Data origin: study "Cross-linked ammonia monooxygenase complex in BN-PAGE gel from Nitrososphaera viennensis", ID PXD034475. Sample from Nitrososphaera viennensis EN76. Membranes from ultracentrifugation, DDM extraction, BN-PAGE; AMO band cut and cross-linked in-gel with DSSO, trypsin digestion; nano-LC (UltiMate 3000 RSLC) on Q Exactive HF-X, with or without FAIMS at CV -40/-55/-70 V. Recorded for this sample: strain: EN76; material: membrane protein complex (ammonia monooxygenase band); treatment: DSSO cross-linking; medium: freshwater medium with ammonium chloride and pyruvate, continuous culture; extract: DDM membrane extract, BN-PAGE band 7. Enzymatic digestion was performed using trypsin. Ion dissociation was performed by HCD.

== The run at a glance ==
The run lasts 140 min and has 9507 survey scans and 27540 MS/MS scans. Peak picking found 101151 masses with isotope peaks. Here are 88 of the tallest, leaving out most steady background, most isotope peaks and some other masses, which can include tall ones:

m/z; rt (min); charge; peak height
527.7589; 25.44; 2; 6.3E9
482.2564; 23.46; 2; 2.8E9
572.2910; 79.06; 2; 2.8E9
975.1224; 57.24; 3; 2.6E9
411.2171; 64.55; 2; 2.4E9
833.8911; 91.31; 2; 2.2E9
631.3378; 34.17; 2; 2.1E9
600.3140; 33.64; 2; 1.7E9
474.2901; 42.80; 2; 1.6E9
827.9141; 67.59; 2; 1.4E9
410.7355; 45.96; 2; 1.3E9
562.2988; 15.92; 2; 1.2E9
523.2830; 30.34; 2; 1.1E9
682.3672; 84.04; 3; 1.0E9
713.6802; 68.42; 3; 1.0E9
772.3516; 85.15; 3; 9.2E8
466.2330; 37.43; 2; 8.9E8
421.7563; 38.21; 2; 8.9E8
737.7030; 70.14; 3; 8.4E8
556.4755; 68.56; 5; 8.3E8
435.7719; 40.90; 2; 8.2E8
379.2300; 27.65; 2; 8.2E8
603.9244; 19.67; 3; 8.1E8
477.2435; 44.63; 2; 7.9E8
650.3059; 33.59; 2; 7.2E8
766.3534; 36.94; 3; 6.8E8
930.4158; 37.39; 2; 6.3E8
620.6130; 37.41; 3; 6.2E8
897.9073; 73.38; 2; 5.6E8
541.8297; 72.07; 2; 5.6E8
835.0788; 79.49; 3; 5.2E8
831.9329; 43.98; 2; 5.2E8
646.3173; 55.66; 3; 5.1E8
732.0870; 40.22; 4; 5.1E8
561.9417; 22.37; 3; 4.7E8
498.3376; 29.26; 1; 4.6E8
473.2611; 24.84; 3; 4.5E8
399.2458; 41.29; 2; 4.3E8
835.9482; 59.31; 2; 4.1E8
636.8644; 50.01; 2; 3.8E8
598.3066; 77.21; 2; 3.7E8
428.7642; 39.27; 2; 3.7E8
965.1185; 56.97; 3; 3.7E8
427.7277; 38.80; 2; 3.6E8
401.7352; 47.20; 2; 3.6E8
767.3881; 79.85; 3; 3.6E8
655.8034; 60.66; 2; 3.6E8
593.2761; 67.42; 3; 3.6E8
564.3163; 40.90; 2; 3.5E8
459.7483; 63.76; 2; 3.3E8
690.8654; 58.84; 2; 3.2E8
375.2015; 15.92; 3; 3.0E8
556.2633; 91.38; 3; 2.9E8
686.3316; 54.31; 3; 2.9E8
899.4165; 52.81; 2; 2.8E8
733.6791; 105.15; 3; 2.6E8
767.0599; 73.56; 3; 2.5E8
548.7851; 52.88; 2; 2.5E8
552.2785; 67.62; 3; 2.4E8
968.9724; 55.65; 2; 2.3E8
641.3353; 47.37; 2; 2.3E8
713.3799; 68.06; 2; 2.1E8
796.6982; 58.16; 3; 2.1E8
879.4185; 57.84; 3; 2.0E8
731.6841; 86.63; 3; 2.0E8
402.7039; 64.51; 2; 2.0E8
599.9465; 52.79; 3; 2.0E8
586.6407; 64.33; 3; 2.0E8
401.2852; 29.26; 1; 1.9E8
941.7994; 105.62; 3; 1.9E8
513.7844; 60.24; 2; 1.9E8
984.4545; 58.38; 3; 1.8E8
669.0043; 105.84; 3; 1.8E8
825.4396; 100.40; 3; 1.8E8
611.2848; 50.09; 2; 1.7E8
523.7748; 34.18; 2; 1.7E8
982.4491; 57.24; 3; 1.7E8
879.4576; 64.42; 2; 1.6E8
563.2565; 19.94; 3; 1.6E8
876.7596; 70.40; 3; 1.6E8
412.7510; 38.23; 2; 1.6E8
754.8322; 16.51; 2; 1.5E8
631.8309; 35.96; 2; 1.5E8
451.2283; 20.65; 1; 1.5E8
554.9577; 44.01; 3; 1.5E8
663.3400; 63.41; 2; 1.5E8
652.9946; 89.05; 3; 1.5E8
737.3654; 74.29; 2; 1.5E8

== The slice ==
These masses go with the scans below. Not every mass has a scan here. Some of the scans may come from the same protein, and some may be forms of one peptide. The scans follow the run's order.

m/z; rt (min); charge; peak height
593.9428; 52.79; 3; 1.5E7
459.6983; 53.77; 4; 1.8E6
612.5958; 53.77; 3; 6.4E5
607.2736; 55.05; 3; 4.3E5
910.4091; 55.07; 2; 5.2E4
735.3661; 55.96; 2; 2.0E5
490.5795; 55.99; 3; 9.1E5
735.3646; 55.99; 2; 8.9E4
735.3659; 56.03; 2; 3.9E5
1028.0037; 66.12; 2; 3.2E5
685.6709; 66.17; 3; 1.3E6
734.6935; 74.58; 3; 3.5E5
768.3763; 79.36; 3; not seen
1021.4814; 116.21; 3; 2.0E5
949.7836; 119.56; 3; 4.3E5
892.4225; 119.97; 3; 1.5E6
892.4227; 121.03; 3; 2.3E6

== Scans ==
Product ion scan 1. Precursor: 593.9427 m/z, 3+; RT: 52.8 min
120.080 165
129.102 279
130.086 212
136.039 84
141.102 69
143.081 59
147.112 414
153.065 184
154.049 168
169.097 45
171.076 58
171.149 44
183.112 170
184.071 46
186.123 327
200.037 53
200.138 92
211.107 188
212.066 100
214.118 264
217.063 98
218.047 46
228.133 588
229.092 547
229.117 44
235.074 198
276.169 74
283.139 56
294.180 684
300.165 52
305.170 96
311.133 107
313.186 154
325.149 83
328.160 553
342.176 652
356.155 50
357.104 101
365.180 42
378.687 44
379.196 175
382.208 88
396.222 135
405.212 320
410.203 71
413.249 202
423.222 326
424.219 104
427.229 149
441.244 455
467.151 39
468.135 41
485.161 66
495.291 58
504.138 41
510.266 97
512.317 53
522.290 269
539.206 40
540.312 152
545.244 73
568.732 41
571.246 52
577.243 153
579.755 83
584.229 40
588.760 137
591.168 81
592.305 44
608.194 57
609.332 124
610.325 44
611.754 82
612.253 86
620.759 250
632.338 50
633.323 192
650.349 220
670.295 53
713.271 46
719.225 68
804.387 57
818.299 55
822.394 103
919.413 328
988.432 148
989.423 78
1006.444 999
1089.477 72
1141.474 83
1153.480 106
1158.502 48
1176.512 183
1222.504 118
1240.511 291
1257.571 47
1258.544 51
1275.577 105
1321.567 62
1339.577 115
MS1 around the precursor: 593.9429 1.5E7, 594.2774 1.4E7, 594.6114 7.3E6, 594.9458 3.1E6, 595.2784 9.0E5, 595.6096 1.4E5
Ranking:
  INNVVSM[Oxidation]SD[Dehydrated]GDQVEFK: leaning, 65%
  INNVVSM[Oxidation]SDGD[Dehydrated]QVEFK: doubtful, 15%
  INNVVSM[Oxidation]S[Dehydrated]DGDQVEFK: doubtful, 10%
Protein: Uncharacterized protein (NVIE_016740, A0A060HS03)
Peak assignments, taking the likeliest candidate: 147.112 [y1] | 294.180 [y2] | 423.222 [y3] | 522.290 [y4] | 650.349 [y5] | 822.394 [y7] | 919.413 [y8] | 1006.444 [y9] | 1153.480 [y10] | 577.243 [y10²⁺] | 1240.511 [y11] | 620.759 [y11²⁺] | 1339.577 [y12] | 670.295 [y12²⁺] | 228.133 [b2] | 342.176 [b3] | 441.244 [b4] | 540.312 [b5] | 1258.544 [b12] | 129.102 [y1-H2O] | 130.086 [y1-NH3] | 276.169 [y2-H2O] | 405.212 [y3-H2O] | 632.338 [y5-H2O] | 633.323 [y5-NH3] | 804.387 [y7-H2O] | 988.432 [y9-H2O] | 989.423 [y9-NH3] | 1089.477 [y10-CH4SO] | 545.244 [y10-CH4SO²⁺] | 568.732 [y10-NH3²⁺] | 1176.512 [y11-CH4SO] | 1222.504 [y11-H2O] | 588.760 [y11-CH4SO²⁺] | 611.754 [y11-H2O²⁺] | 1275.577 [y12-CH4SO] | 1321.567 [y12-H2O] | 211.107 [b2-NH3] | 325.149 [b3-NH3] | 424.219 [b4-NH3] | 609.332 [b6-H2O] | 200.138 [a2] | 413.249 [a4] | 512.317 [a5] | 186.123 [int NV-CO] | 214.118 [int NV] | 217.063 [int SM[Oxidation]-H2O] | 229.092 [int NN] | 229.117 [int VE] | 235.074 [int SM[Oxidation]] | 313.186 [int NVV] | 328.160 [int NNV] | 357.104 [int SD[Dehydrated]GD] | 427.229 [int NNVV] | 120.080 [immonium F] | 612.253 [y11-H2O²⁺ M+1]

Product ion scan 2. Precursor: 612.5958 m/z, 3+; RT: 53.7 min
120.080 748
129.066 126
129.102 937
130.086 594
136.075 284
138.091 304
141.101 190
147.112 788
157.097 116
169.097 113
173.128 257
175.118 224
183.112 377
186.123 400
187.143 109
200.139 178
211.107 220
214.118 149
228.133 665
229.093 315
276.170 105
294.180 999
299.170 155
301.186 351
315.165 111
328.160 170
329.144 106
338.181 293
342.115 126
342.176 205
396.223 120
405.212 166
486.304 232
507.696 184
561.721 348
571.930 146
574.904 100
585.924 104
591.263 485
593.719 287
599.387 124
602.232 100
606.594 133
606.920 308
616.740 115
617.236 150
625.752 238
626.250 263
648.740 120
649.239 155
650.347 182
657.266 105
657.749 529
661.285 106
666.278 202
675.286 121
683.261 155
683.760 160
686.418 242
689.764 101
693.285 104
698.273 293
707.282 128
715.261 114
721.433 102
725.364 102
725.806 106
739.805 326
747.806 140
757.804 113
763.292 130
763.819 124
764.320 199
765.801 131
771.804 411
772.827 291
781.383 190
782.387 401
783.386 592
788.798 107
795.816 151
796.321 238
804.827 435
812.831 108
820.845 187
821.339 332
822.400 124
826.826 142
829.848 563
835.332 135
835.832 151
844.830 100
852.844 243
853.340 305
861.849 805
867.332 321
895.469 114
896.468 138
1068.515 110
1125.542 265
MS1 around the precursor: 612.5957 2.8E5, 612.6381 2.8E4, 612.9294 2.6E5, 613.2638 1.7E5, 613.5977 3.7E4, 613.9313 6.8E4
Ranking:
  INNVVSM[Oxidation]SDGDQVEFK plus a calcium ion in place of two protons (+37.947 Da), site not determined: fairly confident, 90%
Protein: Uncharacterized protein (NVIE_016740, A0A060HS03)
Peak assignments: 147.112 [y1] | 294.180 [y2] | 650.347 [y5] | 822.400 [y7] | 648.740 [y11²⁺] | 698.273 [y12²⁺] | 747.806 [y13²⁺] | 804.827 [y14²⁺] | 861.849 [y15²⁺] | 574.904 [y15³⁺] | 228.133 [b2] | 342.176 [b3] | 129.102 [y1-H2O] | 130.086 [y1-NH3] | 276.170 [y2-H2O] | 405.212 [y3-H2O] | 616.740 [y11-CH4SO²⁺] | 666.278 [y12-CH4SO²⁺] | 689.764 [y12-NH3²⁺] | 772.827 [y14-CH4SO²⁺] | 795.816 [y14-H2O²⁺] | 796.321 [y14-NH3²⁺] | 829.848 [y15-CH4SO²⁺] | 852.844 [y15-H2O²⁺] | 853.340 [y15-NH3²⁺] | 211.107 [b2-NH3] | 200.139 [a2] | 591.263 [p-CH4SO³⁺] | 606.594 [p-H2O³⁺] | 606.920 [p-NH3³⁺] | 328.160 [int NNV] | 120.080 [immonium F] | 617.236 [y11-CH4SO²⁺ M+1] | 649.239 [y11²⁺ M+1]

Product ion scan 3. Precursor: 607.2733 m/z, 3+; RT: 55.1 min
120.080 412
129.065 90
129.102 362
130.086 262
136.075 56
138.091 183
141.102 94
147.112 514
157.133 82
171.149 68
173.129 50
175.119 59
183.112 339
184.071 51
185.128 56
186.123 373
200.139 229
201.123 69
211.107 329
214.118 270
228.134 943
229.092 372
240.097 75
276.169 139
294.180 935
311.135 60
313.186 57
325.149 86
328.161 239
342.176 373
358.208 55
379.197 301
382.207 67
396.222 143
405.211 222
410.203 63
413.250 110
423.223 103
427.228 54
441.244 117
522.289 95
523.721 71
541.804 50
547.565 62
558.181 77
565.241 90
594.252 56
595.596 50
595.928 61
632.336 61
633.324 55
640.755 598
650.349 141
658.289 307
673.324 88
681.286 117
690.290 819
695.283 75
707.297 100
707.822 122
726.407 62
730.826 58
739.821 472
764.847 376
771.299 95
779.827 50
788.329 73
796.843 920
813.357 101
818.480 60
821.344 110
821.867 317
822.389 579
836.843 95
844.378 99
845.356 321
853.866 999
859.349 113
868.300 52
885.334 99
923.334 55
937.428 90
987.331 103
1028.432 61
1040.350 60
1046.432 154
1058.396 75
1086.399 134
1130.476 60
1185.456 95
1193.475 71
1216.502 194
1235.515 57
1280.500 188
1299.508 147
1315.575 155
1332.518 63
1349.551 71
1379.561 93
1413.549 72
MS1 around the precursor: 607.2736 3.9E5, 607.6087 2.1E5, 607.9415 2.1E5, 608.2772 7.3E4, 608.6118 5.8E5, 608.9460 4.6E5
Against scan 2, this peptide measures about 15.97 Da lighter. The peaks in common include that scan's b2, b3, y1, y2, y5 and y7. Shifted by that mass, divided by the ion's charge: that scan's y11²⁺ to 640.755, y12²⁺ to 690.290, y13²⁺ to 739.821, y14²⁺ to 796.843, y15²⁺ to 853.866.
Ranking:
  INNVVSM[Oxidation]SDGDQVEFK with a sodium ion in place of a proton (+21.982 Da); the site is not settled: fairly confident, 90%
Protein: Uncharacterized protein (NVIE_016740, A0A060HS03)
Peak assignments: 147.112 [y1] | 294.180 [y2] | 423.223 [y3] | 522.289 [y4] | 650.349 [y5] | 822.389 [y7] | 1046.432 [y9] | 523.721 [y9²⁺] | 1193.475 [y10] | 1280.500 [y11] | 640.755 [y11²⁺] | 1379.561 [y12] | 690.290 [y12²⁺] | 739.821 [y13²⁺] | 796.843 [y14²⁺] | 853.866 [y15²⁺] | 228.134 [b2] | 342.176 [b3] | 441.244 [b4] | 129.102 [y1-H2O] | 130.086 [y1-NH3] | 276.169 [y2-H2O] | 405.211 [y3-H2O] | 632.336 [y5-H2O] | 633.324 [y5-NH3] | 1028.432 [y9-H2O] | 1216.502 [y11-CH4SO] | 1315.575 [y12-CH4SO] | 658.289 [y12-CH4SO²⁺] | 681.286 [y12-H2O²⁺] | 707.822 [y13-CH4SO²⁺] | 764.847 [y14-CH4SO²⁺] | 788.329 [y14-NH3²⁺] | 821.867 [y15-CH4SO²⁺] | 845.356 [y15-NH3²⁺] | 211.107 [b2-NH3] | 325.149 [b3-NH3] | 844.378 [b8-NH3] | 200.139 [a2] | 413.250 [a4] | 186.123 [int NV-CO] | 214.118 [int NV] | 229.092 [int NN] | 313.186 [int NVV] | 328.161 [int NNV] | 427.228 [int NNVV] | 120.080 [immonium F]

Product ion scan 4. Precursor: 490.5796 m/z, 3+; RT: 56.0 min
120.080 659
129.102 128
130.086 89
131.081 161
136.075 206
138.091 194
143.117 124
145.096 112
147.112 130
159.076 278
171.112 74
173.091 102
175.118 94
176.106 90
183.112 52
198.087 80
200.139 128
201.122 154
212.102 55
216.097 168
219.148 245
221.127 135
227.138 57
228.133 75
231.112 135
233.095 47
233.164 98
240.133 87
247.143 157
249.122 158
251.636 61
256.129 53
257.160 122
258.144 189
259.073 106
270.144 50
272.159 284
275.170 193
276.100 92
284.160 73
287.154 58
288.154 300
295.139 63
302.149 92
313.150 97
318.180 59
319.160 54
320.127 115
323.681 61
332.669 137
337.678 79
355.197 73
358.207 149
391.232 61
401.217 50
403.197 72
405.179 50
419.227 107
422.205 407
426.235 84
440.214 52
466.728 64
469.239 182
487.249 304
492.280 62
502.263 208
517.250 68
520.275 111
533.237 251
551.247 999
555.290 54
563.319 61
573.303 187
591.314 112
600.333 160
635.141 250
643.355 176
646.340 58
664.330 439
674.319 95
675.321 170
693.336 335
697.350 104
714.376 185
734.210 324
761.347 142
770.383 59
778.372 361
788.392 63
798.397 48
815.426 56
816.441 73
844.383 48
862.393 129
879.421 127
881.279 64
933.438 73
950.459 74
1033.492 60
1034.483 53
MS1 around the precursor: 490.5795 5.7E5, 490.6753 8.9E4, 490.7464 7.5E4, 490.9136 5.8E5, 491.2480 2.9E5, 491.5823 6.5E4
Ranking:
  TGIFTATNIEM[Oxidation]QK: confident, 99%
Protein: Uncharacterized protein (NVIE_016740, A0A060HS03)
Peak assignments: 147.112 [y1] | 275.170 [y2] | 138.091 [y2²⁺] | 422.205 [y3] | 551.247 [y4] | 664.330 [y5] | 332.669 [y5²⁺] | 778.372 [y6] | 879.421 [y7] | 440.214 [y7²⁺] | 950.459 [y8] | 159.076 [b2] | 272.159 [b3] | 419.227 [b4] | 520.275 [b5] | 591.314 [b6] | 129.102 [y1-H2O] | 130.086 [y1-NH3] | 257.160 [y2-H2O] | 258.144 [y2-NH3] | 358.207 [y3-CH4SO] | 405.179 [y3-NH3] | 487.249 [y4-CH4SO] | 533.237 [y4-H2O] | 600.333 [y5-CH4SO] | 714.376 [y6-CH4SO] | 761.347 [y6-NH3] | 815.426 [y7-CH4SO] | 862.393 [y7-NH3] | 933.438 [y8-NH3] | 466.728 [y8-H2O²⁺] | 1033.492 [y9-H2O] | 1034.483 [y9-NH3] | 517.250 [y9-H2O²⁺] | 401.217 [b4-H2O] | 502.263 [b5-H2O] | 573.303 [b6-H2O] | 788.392 [b8-H2O] | 131.081 [a2] | 391.232 [a4] | 492.280 [a5] | 563.319 [a6] | 143.117 [int GI-CO] | 145.096 [int TA-CO] | 171.112 [int GI] | 173.091 [int TA] | 198.087 [int TN-H2O] | 200.139 [int NI-CO] | 216.097 [int TN] | 221.127 [int FT-CO] | 228.133 [int NI] | 231.112 [int FT-H2O] | 249.122 [int FT] | 276.100 [int M[Oxidation]Q] | 318.180 [int GIF] | 120.080 [immonium F]

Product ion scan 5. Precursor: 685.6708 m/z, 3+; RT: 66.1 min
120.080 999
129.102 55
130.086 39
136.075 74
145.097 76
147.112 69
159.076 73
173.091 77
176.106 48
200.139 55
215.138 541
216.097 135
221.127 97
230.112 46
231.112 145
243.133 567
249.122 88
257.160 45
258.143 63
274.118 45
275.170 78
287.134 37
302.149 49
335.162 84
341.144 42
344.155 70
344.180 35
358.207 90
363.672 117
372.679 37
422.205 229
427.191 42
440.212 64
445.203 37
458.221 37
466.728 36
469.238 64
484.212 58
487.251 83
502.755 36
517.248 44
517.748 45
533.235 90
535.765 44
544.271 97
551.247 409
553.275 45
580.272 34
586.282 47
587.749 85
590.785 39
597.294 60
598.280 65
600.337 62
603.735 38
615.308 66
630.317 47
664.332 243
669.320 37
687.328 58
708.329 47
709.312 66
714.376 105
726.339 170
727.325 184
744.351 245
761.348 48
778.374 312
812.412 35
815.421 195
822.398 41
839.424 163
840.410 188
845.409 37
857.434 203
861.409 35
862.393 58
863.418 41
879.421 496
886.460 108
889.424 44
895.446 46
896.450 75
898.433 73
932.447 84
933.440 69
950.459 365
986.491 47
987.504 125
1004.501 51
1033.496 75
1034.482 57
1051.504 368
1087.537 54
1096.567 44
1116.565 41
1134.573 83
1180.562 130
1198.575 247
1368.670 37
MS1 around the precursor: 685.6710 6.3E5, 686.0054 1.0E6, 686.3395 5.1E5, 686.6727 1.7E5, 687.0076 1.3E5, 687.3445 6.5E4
Against scan 4, this peptide measures about 585.27 Da heavier. Shared peaks include scan 4's y2, y3, y4, y5, y6, y7, y7²⁺ and y8. Moved by the same mass: that scan's b2 to 744.351 (b8 here), b3 to 857.434 (b9 here), b4 to 1004.501 (b10 here).
Ranking:
  IETGANTGIFTATNIEM[Oxidation]QK: confident, 99%
Protein: Uncharacterized protein (NVIE_016740, A0A060HS03)
Peak assignments: 147.112 [y1] | 275.170 [y2] | 422.205 [y3] | 551.247 [y4] | 664.332 [y5] | 778.374 [y6] | 879.421 [y7] | 440.212 [y7²⁺] | 950.459 [y8] | 1051.504 [y9] | 1198.575 [y10] | 1368.670 [y12] | 243.133 [b2] | 344.180 [b3] | 586.282 [b6] | 687.328 [b7] | 744.351 [b8] | 857.434 [b9] | 1004.501 [b10] | 129.102 [y1-H2O] | 130.086 [y1-NH3] | 257.160 [y2-H2O] | 258.143 [y2-NH3] | 358.207 [y3-CH4SO] | 487.251 [y4-CH4SO] | 533.235 [y4-H2O] | 600.337 [y5-CH4SO] | 714.376 [y6-CH4SO] | 761.348 [y6-NH3] | 815.421 [y7-CH4SO] | 861.409 [y7-H2O] | 862.393 [y7-NH3] | 886.460 [y8-CH4SO] | 932.447 [y8-H2O] | 933.440 [y8-NH3] | 466.728 [y8-H2O²⁺] | 987.504 [y9-CH4SO] | 1033.496 [y9-H2O] | 1034.482 [y9-NH3] | 517.248 [y9-H2O²⁺] | 517.748 [y9-NH3²⁺] | 1134.573 [y10-CH4SO] | 1180.562 [y10-H2O] | 590.785 [y10-H2O²⁺] | 898.433 [y17-NH3²⁺] | 669.320 [b7-H2O] | 726.339 [b8-H2O] | 727.325 [b8-NH3] | 839.424 [b9-H2O] | 840.410 [b9-NH3] | 986.491 [b10-H2O] | 1087.537 [b11-H2O] | 215.138 [a2] | 145.097 [int TA-CO] | 159.076 [int TG] | 173.091 [int TA] | 216.097 [int NT] | 221.127 [int FT-CO] | 230.112 [int TGA] | 231.112 [int FT-H2O] | 249.122 [int FT] | 287.134 [int ANT] | 344.155 [int TGAN] | 458.221 [int TNIE] | 120.080 [immonium F]

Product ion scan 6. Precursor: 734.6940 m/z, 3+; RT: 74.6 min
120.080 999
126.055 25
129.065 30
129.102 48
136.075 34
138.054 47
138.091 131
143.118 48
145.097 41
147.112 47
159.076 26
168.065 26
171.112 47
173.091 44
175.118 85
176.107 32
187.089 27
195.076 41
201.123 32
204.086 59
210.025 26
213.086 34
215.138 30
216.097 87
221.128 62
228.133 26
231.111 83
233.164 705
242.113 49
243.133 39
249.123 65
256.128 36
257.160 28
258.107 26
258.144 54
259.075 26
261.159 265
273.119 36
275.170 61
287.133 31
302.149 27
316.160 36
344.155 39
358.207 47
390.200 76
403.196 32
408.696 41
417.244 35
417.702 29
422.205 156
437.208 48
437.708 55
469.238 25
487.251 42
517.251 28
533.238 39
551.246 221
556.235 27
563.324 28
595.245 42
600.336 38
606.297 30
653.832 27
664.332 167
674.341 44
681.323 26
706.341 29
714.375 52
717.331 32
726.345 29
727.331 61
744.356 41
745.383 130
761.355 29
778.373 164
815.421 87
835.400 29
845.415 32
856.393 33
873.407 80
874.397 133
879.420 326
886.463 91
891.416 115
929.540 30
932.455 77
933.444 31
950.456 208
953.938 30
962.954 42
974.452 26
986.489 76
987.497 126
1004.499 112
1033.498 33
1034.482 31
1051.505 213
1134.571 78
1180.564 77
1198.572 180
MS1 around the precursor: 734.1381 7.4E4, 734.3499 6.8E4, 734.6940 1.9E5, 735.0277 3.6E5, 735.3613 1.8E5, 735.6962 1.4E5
Against scan 5, the neutral mass is about 147.07 Da heavier. Shared peaks include that scan's y3, y4, y5, y6, y7, y8, y9 and y10. Shifted by that mass: scan 5's b2 to 390.200 (b3 here), b8 to 891.416 (b9 here), b9 to 1004.499 (b10 here).
Ranking:
  FIETGANTGIFTATNIEM[Oxidation]QK: confident, 99%
Protein: Uncharacterized protein (NVIE_016740, A0A060HS03)
Peak assignments: 147.112 [y1] | 275.170 [y2] | 138.091 [y2²⁺] | 422.205 [y3] | 551.246 [y4] | 664.332 [y5] | 778.373 [y6] | 879.420 [y7] | 950.456 [y8] | 1051.505 [y9] | 1198.572 [y10] | 261.159 [b2] | 390.200 [b3] | 891.416 [b9] | 1004.499 [b10] | 129.102 [y1-H2O] | 257.160 [y2-H2O] | 258.144 [y2-NH3] | 358.207 [y3-CH4SO] | 487.251 [y4-CH4SO] | 533.238 [y4-H2O] | 600.336 [y5-CH4SO] | 714.375 [y6-CH4SO] | 815.421 [y7-CH4SO] | 886.463 [y8-CH4SO] | 932.455 [y8-H2O] | 1033.498 [y9-H2O] | 1034.482 [y9-NH3] | 517.251 [y9-H2O²⁺] | 1134.571 [y10-CH4SO] | 1180.564 [y10-H2O] | 962.954 [y18-NH3²⁺] | 873.407 [b9-H2O] | 874.397 [b9-NH3] | 986.489 [b10-H2O] | 233.164 [a2] | 129.065 [int GA] | 143.118 [int GI-CO] | 145.097 [int TA-CO] | 159.076 [int TG] | 171.112 [int GI] | 173.091 [int TA] | 215.138 [int IE-CO] | 216.097 [int NT] | 221.128 [int FT-CO] | 228.133 [int NI] | 231.111 [int FT-H2O] | 243.133 [int IE] | 249.123 [int FT] | 273.119 [int NTG] | 287.133 [int ANT] | 344.155 [int TGAN] | 120.080 [immonium F]

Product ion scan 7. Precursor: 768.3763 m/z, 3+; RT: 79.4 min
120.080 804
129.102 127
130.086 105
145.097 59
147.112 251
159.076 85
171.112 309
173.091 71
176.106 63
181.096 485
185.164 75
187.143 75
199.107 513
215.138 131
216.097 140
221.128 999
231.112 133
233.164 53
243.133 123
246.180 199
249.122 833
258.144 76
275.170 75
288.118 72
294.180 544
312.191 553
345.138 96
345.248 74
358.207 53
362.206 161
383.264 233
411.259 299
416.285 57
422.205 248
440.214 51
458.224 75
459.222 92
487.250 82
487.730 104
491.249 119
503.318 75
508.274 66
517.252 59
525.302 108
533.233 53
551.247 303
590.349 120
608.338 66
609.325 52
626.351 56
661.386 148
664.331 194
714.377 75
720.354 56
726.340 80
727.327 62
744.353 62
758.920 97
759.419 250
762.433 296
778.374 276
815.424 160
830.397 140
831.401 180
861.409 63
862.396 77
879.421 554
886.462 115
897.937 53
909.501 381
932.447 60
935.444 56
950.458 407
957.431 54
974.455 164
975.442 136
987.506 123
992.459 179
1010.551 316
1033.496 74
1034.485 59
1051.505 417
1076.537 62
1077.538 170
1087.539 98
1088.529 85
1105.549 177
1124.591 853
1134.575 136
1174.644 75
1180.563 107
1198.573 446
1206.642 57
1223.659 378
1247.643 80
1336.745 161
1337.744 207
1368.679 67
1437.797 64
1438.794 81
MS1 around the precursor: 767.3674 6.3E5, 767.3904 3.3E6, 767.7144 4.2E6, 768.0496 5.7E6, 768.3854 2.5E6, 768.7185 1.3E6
Relative to scan 6, this peptide measures about 101.05 Da heavier. Shared peaks include that scan's y3, y4, y5, y6, y7, y8, y9 and y10. Shifted by that mass: scan 6's b2 to 362.206 (b3 here), b3 to 491.249 (b4 here), b9 to 992.459 (b10 here), b10 to 1105.549 (b11 here).
Ranking:
  TFIETGANTGIFTATNIEM[Oxidation]QK: confident, 99%
Protein: Uncharacterized protein (NVIE_016740, A0A060HS03)
Peak assignments: 147.112 [y1] | 275.170 [y2] | 422.205 [y3] | 551.247 [y4] | 664.331 [y5] | 778.374 [y6] | 879.421 [y7] | 440.214 [y7²⁺] | 950.458 [y8] | 1051.505 [y9] | 1198.573 [y10] | 1368.679 [y12] | 249.122 [b2] | 362.206 [b3] | 491.249 [b4] | 720.354 [b7] | 935.444 [b9] | 992.459 [b10] | 1105.549 [b11] | 129.102 [y1-H2O] | 130.086 [y1-NH3] | 258.144 [y2-NH3] | 358.207 [y3-CH4SO] | 487.250 [y4-CH4SO] | 533.233 [y4-H2O] | 714.377 [y6-CH4SO] | 815.424 [y7-CH4SO] | 861.409 [y7-H2O] | 862.396 [y7-NH3] | 886.462 [y8-CH4SO] | 932.447 [y8-H2O] | 987.506 [y9-CH4SO] | 1033.496 [y9-H2O] | 1034.485 [y9-NH3] | 517.252 [y9-H2O²⁺] | 1134.575 [y10-CH4SO] | 1180.563 [y10-H2O] | 897.937 [y17-H2O²⁺] | 231.112 [b2-H2O] | 974.455 [b10-H2O] | 975.442 [b10-NH3] | 1087.539 [b11-H2O] | 1088.529 [b11-NH3] | 221.128 [a2] | 145.097 [int TA-CO] | 159.076 [int TG] | 171.112 [int GI] | 173.091 [int TA] | 215.138 [int IE-CO] | 216.097 [int NT] | 243.133 [int IE] | 288.118 [int ETG] | 458.224 [int TNIE] | 120.080 [immonium F]

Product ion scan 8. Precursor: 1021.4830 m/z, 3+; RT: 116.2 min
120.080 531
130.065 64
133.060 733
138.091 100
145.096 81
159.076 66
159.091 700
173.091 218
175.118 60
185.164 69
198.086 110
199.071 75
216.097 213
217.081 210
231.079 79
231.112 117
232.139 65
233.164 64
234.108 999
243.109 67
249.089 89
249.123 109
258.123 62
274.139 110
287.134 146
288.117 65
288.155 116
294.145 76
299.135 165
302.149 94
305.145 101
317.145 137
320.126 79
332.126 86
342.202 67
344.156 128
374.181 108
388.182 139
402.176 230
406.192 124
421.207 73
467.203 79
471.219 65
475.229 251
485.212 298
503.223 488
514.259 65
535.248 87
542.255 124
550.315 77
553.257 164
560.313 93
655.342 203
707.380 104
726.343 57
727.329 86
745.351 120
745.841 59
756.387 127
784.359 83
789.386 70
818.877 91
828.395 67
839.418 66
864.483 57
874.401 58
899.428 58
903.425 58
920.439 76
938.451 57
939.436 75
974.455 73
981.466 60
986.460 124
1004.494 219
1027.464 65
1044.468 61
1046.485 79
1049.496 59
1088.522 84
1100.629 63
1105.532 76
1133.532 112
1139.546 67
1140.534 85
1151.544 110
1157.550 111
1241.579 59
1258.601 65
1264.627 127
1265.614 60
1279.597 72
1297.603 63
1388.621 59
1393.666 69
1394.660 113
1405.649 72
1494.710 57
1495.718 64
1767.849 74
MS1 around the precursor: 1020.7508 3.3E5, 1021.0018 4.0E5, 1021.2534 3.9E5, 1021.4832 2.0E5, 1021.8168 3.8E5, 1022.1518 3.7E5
Ranking:
  GSAWTPTTGNAITM[Oxidation]TFIETGANTGIFTATN: fairly confident, 90%
Protein: Uncharacterized protein (NVIE_016740, A0A060HS03)
Peak assignments: 133.060 [y1] | 234.108 [y2] | 305.145 [y3] | 406.192 [y4] | 553.257 [y5] | 938.451 [y9] | 216.097 [b3] | 402.176 [b4] | 503.223 [b5] | 1044.468 [b11] | 1157.550 [b12] | 1258.601 [b13] | 217.081 [y2-NH3] | 287.134 [y3-H2O] | 288.117 [y3-NH3] | 388.182 [y4-H2O] | 535.248 [y5-H2O] | 920.439 [y9-H2O] | 198.086 [b3-H2O] | 485.212 [b5-H2O] | 784.359 [b8-H2O] | 1139.546 [b12-H2O] | 1140.534 [b12-NH3] | 1241.579 [b13-NH3] | 1388.621 [b14-NH3] | 374.181 [a4] | 475.229 [a5] | 145.096 [int TA-CO] | 159.076 [int SA] | 173.091 [int TA] | 231.079 [int TM[Oxidation]-H2O] | 231.112 [int TF-H2O] | 243.109 [int GNA] | 249.089 [int TM[Oxidation]] | 249.123 [int TF] | 258.123 [int AW] | 274.139 [int TAT] | 344.156 [int TGNA] | 421.207 [int FTAT] | 471.219 [int PTTGN] | 542.255 [int PTTGNA] | 120.080 [immonium F] | 159.091 [immonium W]

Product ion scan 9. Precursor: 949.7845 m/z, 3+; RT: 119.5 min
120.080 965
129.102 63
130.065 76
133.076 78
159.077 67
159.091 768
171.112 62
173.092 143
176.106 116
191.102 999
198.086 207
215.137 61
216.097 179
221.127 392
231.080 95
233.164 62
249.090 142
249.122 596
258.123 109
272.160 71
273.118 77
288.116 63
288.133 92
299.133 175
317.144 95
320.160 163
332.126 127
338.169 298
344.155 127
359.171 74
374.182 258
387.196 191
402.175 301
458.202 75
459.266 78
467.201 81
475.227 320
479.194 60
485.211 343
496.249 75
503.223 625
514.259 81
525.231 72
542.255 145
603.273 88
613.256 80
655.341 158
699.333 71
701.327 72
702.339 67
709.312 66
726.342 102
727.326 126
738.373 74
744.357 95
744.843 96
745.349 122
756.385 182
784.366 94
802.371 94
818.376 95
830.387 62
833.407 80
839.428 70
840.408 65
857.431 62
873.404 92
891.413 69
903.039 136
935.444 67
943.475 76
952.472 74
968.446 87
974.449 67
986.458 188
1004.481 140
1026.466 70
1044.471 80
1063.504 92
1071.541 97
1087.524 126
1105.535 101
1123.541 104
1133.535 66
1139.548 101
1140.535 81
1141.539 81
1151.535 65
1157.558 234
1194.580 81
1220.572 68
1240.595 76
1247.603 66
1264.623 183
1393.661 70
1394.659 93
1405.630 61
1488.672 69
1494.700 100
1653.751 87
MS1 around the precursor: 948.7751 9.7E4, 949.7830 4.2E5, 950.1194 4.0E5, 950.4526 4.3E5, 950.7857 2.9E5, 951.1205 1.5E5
Relative to scan 8, the neutral mass is about 215.10 Da lighter. Shared peaks include scan 8's b3, b4, b5, b11 and b12. Shifted by that mass: scan 8's y4 to 191.102 (y2 here), y5 to 338.169 (y3 here).
Ranking:
  GSAWTPTTGNAITM[Oxidation]TFIETGANTGIFTA: fairly confident, 90%
Protein: Uncharacterized protein (NVIE_016740, A0A060HS03)
Peak assignments: 191.102 [y2] | 338.169 [y3] | 952.472 [y10] | 1194.580 [y12] | 216.097 [b3] | 402.175 [b4] | 503.223 [b5] | 701.327 [b7] | 802.371 [b8] | 1044.471 [b11] | 1157.558 [b12] | 1405.630 [b14] | 1653.751 [b16] | 173.092 [y2-H2O] | 320.160 [y3-H2O] | 833.407 [y9-H2O] | 935.444 [y10-NH3] | 1063.504 [y11-H2O] | 198.086 [b3-H2O] | 485.211 [b5-H2O] | 784.366 [b8-H2O] | 1026.466 [b11-H2O] | 1139.548 [b12-H2O] | 1140.535 [b12-NH3] | 1240.595 [b13-H2O] | 1488.672 [b15-H2O] | 374.182 [a4] | 475.227 [a5] | 159.077 [int SA] | 171.112 [int GI] | 215.137 [int IT] | 221.127 [int TF-CO] | 231.080 [int TM[Oxidation]-H2O] | 249.090 [int TM[Oxidation]] | 249.122 [int TF] | 258.123 [int AW] | 272.160 [int TGI] | 273.118 [int TGN] | 288.116 [int ETG] | 288.133 [int WT] | 344.155 [int TGNA] | 359.171 [int AWT] | 542.255 [int PTTGNA] | 120.080 [immonium F] | 159.091 [immonium W] | 1141.539 [b12-NH3 M+1]

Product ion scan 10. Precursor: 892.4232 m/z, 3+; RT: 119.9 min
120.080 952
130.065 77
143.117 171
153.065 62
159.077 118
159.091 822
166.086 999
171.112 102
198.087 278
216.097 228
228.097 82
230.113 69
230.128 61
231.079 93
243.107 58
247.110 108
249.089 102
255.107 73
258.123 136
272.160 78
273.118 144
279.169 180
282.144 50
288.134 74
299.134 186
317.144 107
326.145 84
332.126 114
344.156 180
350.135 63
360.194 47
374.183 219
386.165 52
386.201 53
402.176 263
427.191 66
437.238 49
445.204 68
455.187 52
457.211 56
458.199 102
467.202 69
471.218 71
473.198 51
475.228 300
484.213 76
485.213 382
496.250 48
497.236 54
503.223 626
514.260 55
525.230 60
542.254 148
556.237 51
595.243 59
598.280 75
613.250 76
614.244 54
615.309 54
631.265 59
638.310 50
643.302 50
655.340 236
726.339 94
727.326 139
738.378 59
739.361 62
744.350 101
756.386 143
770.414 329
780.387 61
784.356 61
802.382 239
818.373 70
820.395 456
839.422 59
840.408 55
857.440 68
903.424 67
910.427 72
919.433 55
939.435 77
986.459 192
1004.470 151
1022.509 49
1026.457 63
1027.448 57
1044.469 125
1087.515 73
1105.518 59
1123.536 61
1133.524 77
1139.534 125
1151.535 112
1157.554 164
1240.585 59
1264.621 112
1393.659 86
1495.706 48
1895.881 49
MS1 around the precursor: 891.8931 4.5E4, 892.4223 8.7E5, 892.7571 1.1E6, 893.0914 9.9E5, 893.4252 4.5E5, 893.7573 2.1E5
Against scan 9, this peptide measures about 172.08 Da lighter. Shared peaks include scan 9's b3, b4, b5, b11 and b12. Moved by the same mass: scan 9's y3 to 166.086 (y1 here), y10 to 780.387 (y8 here), y12 to 1022.509 (y10 here).
Ranking:
  GSAWTPTTGNAITM[Oxidation]TFIETGANTGIF: fairly confident, 90%
Protein: Uncharacterized protein (NVIE_016740, A0A060HS03)
Peak assignments: 166.086 [y1] | 279.169 [y2] | 437.238 [y4] | 780.387 [y8] | 1022.509 [y10] | 216.097 [b3] | 402.176 [b4] | 503.223 [b5] | 1044.469 [b11] | 1157.554 [b12] | 1895.881 [b18] | 198.087 [b3-H2O] | 485.213 [b5-H2O] | 784.356 [b8-H2O] | 1026.457 [b11-H2O] | 1027.448 [b11-NH3] | 1139.534 [b12-H2O] | 1240.585 [b13-H2O] | 374.183 [a4] | 475.228 [a5] | 143.117 [int GI-CO] | 159.077 [int SA] | 171.112 [int GI] | 230.113 [int TGA] | 230.128 [int AW-CO] | 231.079 [int TM[Oxidation]-H2O] | 243.107 [int GNA] | 249.089 [int TM[Oxidation]] | 255.107 [int TGN-H2O] | 258.123 [int AW] | 272.160 [int TGI] | 273.118 [int TGN] | 288.134 [int WT] | 332.126 [int TM[Oxidation]T-H2O] | 344.156 [int TGNA] | 350.135 [int TM[Oxidation]T] | 386.201 [int NTGI] | 471.218 [int PTTGN] | 542.254 [int PTTGNA] | 120.080 [immonium F] | 159.091 [immonium W]

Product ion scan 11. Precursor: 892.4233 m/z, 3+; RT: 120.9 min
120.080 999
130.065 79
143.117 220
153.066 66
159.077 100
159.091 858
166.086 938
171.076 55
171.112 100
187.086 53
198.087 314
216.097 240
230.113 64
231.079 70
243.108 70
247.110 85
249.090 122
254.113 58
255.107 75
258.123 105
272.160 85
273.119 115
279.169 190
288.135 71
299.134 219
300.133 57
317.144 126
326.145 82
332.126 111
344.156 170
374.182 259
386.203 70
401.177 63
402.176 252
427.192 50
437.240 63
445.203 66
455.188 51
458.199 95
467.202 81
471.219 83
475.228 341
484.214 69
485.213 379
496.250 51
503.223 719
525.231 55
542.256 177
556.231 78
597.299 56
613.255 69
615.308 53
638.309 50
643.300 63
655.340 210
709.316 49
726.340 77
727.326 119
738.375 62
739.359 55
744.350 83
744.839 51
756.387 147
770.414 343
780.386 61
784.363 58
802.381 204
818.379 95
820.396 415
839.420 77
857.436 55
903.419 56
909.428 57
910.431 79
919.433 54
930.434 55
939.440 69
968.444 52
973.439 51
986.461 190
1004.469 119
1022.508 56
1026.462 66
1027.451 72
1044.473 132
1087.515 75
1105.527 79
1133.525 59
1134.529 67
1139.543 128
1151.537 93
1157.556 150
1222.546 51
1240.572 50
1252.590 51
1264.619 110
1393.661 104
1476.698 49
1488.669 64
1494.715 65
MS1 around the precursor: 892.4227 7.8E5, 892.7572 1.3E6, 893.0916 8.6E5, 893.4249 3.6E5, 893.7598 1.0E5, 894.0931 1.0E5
Same precursor as scan 10. Recurring here: that scan's b5, b11, b12, y1, y2, y4, y8 and y10.
Ranking:
  GSAWTPTTGNAITM[Oxidation]TFIETGANTGIF: confident, 99%
Protein: Uncharacterized protein (NVIE_016740, A0A060HS03)
Peak assignments: 166.086 [y1] | 279.169 [y2] | 437.240 [y4] | 780.386 [y8] | 909.428 [y9] | 1022.508 [y10] | 216.097 [b3] | 402.176 [b4] | 503.223 [b5] | 973.439 [b10] | 1044.473 [b11] | 1157.556 [b12] | 198.087 [b3-H2O] | 485.213 [b5-H2O] | 784.363 [b8-H2O] | 1026.462 [b11-H2O] | 1027.451 [b11-NH3] | 1139.543 [b12-H2O] | 1488.669 [b15-H2O] | 374.182 [a4] | 475.228 [a5] | 143.117 [int GI-CO] | 159.077 [int SA] | 171.112 [int GI] | 230.113 [int TGA] | 231.079 [int TM[Oxidation]-H2O] | 243.108 [int GNA] | 249.090 [int TM[Oxidation]] | 255.107 [int TGN-H2O] | 258.123 [int AW] | 272.160 [int TGI] | 273.119 [int TGN] | 288.135 [int WT] | 344.156 [int TGNA] | 386.203 [int NTGI] | 471.219 [int PTTGN] | 542.256 [int PTTGNA] | 120.080 [immonium F] | 159.091 [immonium W]

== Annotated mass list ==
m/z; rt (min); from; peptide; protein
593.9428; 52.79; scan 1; INNVVSM[Oxidation]SD[Dehydrated]GDQVEFK (site uncertain); Uncharacterized protein (A0A060HS03)
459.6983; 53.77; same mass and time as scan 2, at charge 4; INNVVSM[Oxidation]SDGDQVEFK + a calcium ion in place of two protons (+37.947 Da) (site open); Uncharacterized protein (A0A060HS03)
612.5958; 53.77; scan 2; INNVVSM[Oxidation]SDGDQVEFK, carrying a calcium ion in place of two protons (+37.947 Da) at an undetermined site; Uncharacterized protein (A0A060HS03)
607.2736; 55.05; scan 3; INNVVSM[Oxidation]SDGDQVEFK, carrying a sodium ion in place of a proton (+21.982 Da) at an undetermined site; Uncharacterized protein (A0A060HS03)
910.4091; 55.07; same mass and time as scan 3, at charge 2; INNVVSM[Oxidation]SDGDQVEFK with a sodium ion in place of a proton (+21.982 Da); the site is not settled; Uncharacterized protein (A0A060HS03)
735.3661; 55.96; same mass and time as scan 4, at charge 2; TGIFTATNIEM[Oxidation]QK; Uncharacterized protein (A0A060HS03)
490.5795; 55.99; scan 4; TGIFTATNIEM[Oxidation]QK; Uncharacterized protein (A0A060HS03)
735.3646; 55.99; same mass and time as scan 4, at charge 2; TGIFTATNIEM[Oxidation]QK; Uncharacterized protein (A0A060HS03)
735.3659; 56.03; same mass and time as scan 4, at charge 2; TGIFTATNIEM[Oxidation]QK; Uncharacterized protein (A0A060HS03)
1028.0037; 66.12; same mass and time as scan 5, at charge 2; IETGANTGIFTATNIEM[Oxidation]QK; Uncharacterized protein (A0A060HS03)
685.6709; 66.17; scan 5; IETGANTGIFTATNIEM[Oxidation]QK; Uncharacterized protein (A0A060HS03)
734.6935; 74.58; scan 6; FIETGANTGIFTATNIEM[Oxidation]QK; Uncharacterized protein (A0A060HS03)
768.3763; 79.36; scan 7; TFIETGANTGIFTATNIEM[Oxidation]QK; Uncharacterized protein (A0A060HS03)
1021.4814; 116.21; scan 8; GSAWTPTTGNAITM[Oxidation]TFIETGANTGIFTATN; Uncharacterized protein (A0A060HS03)
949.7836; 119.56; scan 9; GSAWTPTTGNAITM[Oxidation]TFIETGANTGIFTA; Uncharacterized protein (A0A060HS03)
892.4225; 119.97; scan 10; GSAWTPTTGNAITM[Oxidation]TFIETGANTGIF; Uncharacterized protein (A0A060HS03)
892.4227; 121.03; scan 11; GSAWTPTTGNAITM[Oxidation]TFIETGANTGIF; Uncharacterized protein (A0A060HS03)

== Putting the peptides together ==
- Scans 1, 2, 3, 4, 5, 6, 7, 8, 9, 10 and 11: 8 peptides of Uncharacterized protein (NVIE_016740, A0A060HS03). These scans cover residues 523-573 of its 1202 residues.